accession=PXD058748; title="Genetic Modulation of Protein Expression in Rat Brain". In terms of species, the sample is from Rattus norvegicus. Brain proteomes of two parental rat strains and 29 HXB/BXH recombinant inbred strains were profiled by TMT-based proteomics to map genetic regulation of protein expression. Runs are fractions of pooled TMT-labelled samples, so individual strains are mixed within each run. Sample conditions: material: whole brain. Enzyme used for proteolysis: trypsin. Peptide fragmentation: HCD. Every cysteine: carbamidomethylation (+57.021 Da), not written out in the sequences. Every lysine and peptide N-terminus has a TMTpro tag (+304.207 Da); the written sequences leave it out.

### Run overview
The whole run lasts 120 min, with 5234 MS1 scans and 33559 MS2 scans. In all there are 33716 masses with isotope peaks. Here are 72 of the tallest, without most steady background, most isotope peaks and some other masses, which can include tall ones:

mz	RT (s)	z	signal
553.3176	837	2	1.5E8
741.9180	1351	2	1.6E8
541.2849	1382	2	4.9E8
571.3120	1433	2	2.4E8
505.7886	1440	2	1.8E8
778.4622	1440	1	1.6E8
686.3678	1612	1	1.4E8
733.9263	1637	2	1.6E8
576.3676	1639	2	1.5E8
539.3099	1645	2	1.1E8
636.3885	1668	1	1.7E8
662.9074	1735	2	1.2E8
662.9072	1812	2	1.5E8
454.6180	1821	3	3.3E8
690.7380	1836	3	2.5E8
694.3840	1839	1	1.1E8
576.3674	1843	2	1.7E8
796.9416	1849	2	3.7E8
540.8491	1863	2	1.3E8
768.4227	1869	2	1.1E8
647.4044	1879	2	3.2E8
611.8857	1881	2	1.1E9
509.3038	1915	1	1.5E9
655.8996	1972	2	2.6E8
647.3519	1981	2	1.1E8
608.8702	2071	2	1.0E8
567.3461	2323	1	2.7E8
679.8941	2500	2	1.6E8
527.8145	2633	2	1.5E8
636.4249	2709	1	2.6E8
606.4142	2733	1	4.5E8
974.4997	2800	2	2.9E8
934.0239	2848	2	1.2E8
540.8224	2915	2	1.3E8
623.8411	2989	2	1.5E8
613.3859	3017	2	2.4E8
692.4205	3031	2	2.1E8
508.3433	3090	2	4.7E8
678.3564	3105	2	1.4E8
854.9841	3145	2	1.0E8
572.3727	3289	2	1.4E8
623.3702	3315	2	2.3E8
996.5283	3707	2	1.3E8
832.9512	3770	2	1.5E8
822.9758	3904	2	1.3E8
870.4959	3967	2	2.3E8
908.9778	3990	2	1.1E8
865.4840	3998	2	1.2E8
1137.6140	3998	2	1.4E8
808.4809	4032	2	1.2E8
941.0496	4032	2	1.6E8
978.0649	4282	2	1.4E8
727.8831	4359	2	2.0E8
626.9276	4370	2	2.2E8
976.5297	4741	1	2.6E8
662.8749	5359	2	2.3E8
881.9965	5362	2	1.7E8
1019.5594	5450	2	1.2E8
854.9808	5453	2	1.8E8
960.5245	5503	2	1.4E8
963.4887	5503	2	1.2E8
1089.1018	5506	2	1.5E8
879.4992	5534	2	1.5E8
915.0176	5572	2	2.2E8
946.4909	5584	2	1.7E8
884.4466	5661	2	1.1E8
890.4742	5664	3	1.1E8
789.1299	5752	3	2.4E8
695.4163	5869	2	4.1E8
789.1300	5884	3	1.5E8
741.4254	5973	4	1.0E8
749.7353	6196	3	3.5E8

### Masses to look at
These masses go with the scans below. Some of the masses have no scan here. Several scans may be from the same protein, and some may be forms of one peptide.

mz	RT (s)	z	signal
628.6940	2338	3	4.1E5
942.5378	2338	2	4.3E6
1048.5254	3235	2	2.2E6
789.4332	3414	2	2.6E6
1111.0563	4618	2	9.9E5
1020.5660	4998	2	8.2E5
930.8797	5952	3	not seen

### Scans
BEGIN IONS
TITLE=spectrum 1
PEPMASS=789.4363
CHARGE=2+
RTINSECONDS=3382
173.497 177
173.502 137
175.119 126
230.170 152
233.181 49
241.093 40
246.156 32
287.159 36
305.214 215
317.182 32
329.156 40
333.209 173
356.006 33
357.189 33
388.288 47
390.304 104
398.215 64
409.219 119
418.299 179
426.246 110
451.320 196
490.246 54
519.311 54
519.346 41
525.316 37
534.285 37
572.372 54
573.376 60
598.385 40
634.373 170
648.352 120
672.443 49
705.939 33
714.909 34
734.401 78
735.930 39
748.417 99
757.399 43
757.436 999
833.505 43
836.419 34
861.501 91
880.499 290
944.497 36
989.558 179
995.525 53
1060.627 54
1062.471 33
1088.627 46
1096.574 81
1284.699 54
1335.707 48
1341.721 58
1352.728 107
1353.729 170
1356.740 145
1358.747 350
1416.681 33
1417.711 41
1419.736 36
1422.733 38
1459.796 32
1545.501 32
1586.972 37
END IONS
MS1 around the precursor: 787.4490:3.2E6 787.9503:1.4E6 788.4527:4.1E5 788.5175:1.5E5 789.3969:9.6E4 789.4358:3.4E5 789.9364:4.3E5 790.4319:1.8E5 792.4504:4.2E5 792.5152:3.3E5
Interpreted peaks: y1 at 175.119, y2 at 246.156, y4 at 490.246, y8 at 944.497, b1 at 418.299, b2 at 519.346, b3 at 634.373, b4 at 748.417, b5 at 861.501, b6 at 989.558, b7 at 1088.627, y4-CH4SO at 426.246, y5-CH4SO at 525.316, y8-CH4SO at 880.499, y9-CH4SO at 995.525, y10-CH4SO at 1096.574, a1 at 390.304, a5 at 833.505, a7 at 1060.627, prec-CH4SO++ at 757.436, whole tag at 305.214
Candidate: LTDNIQVPM(+15.99)AR
P(correct): 0.99
Runners-up: none
Source protein: AP-3 complex subunit beta (Ap3b2, A0ABK0LE23)

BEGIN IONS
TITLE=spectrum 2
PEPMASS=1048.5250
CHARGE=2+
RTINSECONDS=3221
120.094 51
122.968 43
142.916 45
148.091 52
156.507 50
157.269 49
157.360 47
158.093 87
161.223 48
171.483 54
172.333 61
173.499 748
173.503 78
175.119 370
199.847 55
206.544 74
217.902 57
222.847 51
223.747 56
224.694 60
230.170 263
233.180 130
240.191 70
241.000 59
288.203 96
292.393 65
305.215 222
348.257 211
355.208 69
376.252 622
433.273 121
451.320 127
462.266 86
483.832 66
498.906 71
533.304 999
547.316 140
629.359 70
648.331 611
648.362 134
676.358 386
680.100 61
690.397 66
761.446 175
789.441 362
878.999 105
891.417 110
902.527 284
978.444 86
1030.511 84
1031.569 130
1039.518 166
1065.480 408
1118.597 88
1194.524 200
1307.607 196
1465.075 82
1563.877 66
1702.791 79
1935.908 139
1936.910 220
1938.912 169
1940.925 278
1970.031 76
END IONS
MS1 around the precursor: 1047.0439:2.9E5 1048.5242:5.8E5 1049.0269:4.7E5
Interpreted peaks: y1 at 175.119, y2 at 288.203, y4 at 462.266, y5 at 533.304, y6 at 648.331, y9 at 891.417, y10 at 978.444, y11 at 1065.480, y12 at 1194.524, y13 at 1307.607, b1 at 376.252, b2 at 433.273, b3 at 547.316, b4 at 676.358, b5 at 789.441, b6 at 902.527, b7 at 1031.569, b8 at 1118.597, y1-NH3 at 158.093, y17-H2O at 1702.791, a1 at 348.257, a4 at 648.362, a5 at 761.446, prec-H2O++ at 1039.518, whole tag at 305.215
Candidate: AGNELLESSAGDDASSLR
P(correct): 0.99
Runners-up: none
Source protein: Microtubule-actin cross-linking factor 1 (Macf1, D3ZHV2)

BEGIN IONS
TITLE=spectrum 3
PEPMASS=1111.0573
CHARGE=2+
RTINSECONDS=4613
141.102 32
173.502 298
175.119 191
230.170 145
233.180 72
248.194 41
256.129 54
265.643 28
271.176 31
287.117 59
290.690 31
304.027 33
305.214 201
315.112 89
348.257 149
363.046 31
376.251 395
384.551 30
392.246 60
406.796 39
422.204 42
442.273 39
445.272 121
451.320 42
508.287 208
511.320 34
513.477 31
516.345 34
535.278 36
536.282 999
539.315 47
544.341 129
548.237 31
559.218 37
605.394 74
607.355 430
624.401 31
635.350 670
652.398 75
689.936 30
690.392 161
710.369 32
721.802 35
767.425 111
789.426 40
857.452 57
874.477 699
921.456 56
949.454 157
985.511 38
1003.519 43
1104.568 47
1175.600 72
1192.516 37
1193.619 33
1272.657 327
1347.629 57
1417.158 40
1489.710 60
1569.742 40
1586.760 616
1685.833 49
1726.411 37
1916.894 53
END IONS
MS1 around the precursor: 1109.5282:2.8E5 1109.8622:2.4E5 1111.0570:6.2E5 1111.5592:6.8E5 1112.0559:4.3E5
Interpreted peaks: y1 at 175.119, y6 at 690.392, y8 at 874.477, y9 at 1003.519, y10 at 1104.568, y11 at 1175.600, y12 at 1272.657, y14 at 1489.710, y15 at 1586.760, y16 at 1685.833, b1 at 376.251, b2 at 536.282, b3 at 635.350, b5 at 789.426, b6 at 949.454, b10 at 1347.629, y2-NH3 at 271.176, y8-NH3 at 857.452, y9-H2O at 985.511, y15-NH3 at 1569.742, a1 at 348.257, a2 at 508.287, a3 at 607.355, a6 at 921.456, internal SPA at 256.129, internal PGC at 315.112, whole tag at 305.214
Candidate: ACVPGCPATEPSPASFLR
P(correct): 0.99
Runners-up: none
Source protein: SET binding factor 1 (Sbf1, M0RAP5)

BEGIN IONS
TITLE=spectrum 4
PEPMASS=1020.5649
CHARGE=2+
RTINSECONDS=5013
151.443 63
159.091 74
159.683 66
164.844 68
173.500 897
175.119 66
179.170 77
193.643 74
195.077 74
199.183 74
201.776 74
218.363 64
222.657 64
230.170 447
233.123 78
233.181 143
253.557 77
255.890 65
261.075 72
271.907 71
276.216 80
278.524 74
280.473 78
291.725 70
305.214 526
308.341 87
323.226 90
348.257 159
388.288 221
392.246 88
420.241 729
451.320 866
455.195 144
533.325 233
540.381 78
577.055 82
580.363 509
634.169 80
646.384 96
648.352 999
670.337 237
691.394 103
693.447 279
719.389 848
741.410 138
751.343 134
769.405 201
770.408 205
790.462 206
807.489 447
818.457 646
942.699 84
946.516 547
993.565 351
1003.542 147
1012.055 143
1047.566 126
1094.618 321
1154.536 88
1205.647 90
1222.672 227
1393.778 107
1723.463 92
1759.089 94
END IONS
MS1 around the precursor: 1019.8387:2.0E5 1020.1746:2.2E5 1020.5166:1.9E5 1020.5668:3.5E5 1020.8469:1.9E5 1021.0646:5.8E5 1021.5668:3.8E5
Interpreted peaks: y1 at 451.320, y2 at 580.363, y3 at 693.447, y4 at 807.489, y5 at 993.565, y6 at 1094.618, y7 at 1222.672, b1 at 420.241, b2 at 533.325, b3 at 648.352, b4 at 719.389, b5 at 818.457, b6 at 946.516, b7 at 1047.566, y4-NH3 at 790.462, y7-NH3 at 1205.647, a1 at 392.246, a4 at 691.394, prec-NH3++ at 1012.055, imm W at 159.091, whole tag at 305.214
Candidate: DIDAVQTWNLEK
P(correct): 0.99
Runners-up: none
Source protein: Microtubule-actin cross-linking factor 1 (Macf1, D3ZHV2)

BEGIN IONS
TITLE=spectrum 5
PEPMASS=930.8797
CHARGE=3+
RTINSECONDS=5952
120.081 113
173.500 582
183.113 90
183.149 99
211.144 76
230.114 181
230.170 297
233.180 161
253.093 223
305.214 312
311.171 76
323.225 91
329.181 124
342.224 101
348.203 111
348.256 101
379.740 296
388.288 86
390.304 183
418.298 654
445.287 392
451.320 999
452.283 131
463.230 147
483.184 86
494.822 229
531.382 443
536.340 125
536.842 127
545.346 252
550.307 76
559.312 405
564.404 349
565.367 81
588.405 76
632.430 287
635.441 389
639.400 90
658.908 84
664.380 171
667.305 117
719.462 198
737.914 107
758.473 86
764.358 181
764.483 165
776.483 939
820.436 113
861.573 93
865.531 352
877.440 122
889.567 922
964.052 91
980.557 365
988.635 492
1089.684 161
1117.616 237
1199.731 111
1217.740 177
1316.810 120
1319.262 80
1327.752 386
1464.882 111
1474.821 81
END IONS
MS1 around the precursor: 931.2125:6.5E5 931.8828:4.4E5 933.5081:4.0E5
Interpreted peaks: y1 at 451.320, y2 at 564.404, y3 at 635.441, y4 at 764.483, y5 at 865.531, y6 at 980.557, y7 at 1117.616, y7++ at 559.312, y9 at 1327.752, y9++ at 664.380, y10 at 1474.821, y10++ at 737.914, b1 at 418.298, b2 at 531.382, b3 at 632.430, b4 at 719.462, b5 at 776.483, b6 at 889.567, b7 at 988.635, b8 at 1089.684, b9 at 1217.740, b10 at 1316.810, y7-H2O++ at 550.307, b5-H2O at 758.473, b9-H2O at 1199.731, a1 at 390.304, a6 at 861.573, internal PL-CO at 183.149, internal PL at 211.144, internal TQ at 230.114, internal HD at 253.093, internal VTQ-H2O at 311.171, internal VTQ at 329.181, internal PLH at 348.203, internal PLHD at 463.230, internal HDTE at 483.184, imm F at 120.081, whole tag at 305.214
Candidate: LLTSGIVTQVFPLHDTEALK
P(correct): 0.99
Runners-up: none
Source protein: Anoctamin (Ano10, A0ABK0LE79)

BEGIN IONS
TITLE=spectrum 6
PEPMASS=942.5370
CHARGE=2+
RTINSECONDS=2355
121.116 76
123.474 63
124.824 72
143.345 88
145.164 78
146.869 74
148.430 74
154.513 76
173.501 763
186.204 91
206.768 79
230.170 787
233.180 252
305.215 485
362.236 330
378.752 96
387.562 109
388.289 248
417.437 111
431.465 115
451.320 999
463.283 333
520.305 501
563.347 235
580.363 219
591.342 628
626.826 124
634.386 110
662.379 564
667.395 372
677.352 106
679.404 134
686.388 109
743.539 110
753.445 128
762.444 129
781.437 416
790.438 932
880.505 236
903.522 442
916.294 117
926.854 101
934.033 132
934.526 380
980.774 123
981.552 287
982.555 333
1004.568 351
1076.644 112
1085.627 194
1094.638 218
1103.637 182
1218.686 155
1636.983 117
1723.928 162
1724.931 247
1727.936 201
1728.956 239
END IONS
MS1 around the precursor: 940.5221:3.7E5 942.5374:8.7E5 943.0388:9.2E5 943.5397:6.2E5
Interpreted peaks: y1 at 451.320, y2 at 580.363, y3 at 667.395, y4 at 781.437, y5 at 880.505, y6 at 981.552, y7 at 1094.638, b1 at 362.236, b2 at 463.283, b3 at 520.305, b4 at 591.342, b5 at 662.379, b6 at 790.438, b7 at 903.522, b8 at 1004.568, b9 at 1103.637, b9-H2O at 1085.627, a4 at 563.347, a5 at 634.386, a6 at 762.444, whole tag at 305.215, y6 13C at 982.555
Candidate: GTGAAQLTVNSEK
P(correct): 0.99
Runners-up: none
Source protein: AP-3 complex subunit beta (Ap3b2, A0ABK0LE23)

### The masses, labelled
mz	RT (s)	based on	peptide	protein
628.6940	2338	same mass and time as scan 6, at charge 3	GTGAAQLTVNSEK	Ap3b2
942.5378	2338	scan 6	GTGAAQLTVNSEK	Ap3b2
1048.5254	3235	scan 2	AGNELLESSAGDDASSLR	Macf1
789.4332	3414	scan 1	LTDNIQVPM(+15.99)AR	Ap3b2
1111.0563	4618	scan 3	ACVPGCPATEPSPASFLR	Sbf1
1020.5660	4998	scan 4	DIDAVQTWNLEK	Macf1
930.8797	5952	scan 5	LLTSGIVTQVFPLHDTEALK	Ano10

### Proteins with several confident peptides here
- Scans 1 and 6: 2 peptides of AP-3 complex subunit beta (Ap3b2, A0ABK0LE23). These scans cover residues 534-544 and 1096-1108 of its 1125 residues.
- Scans 2 and 4: 2 peptides of Microtubule-actin cross-linking factor 1 (Macf1, D3ZHV2). These scans cover residues 966-977 and 4328-4345 of its 5430 residues.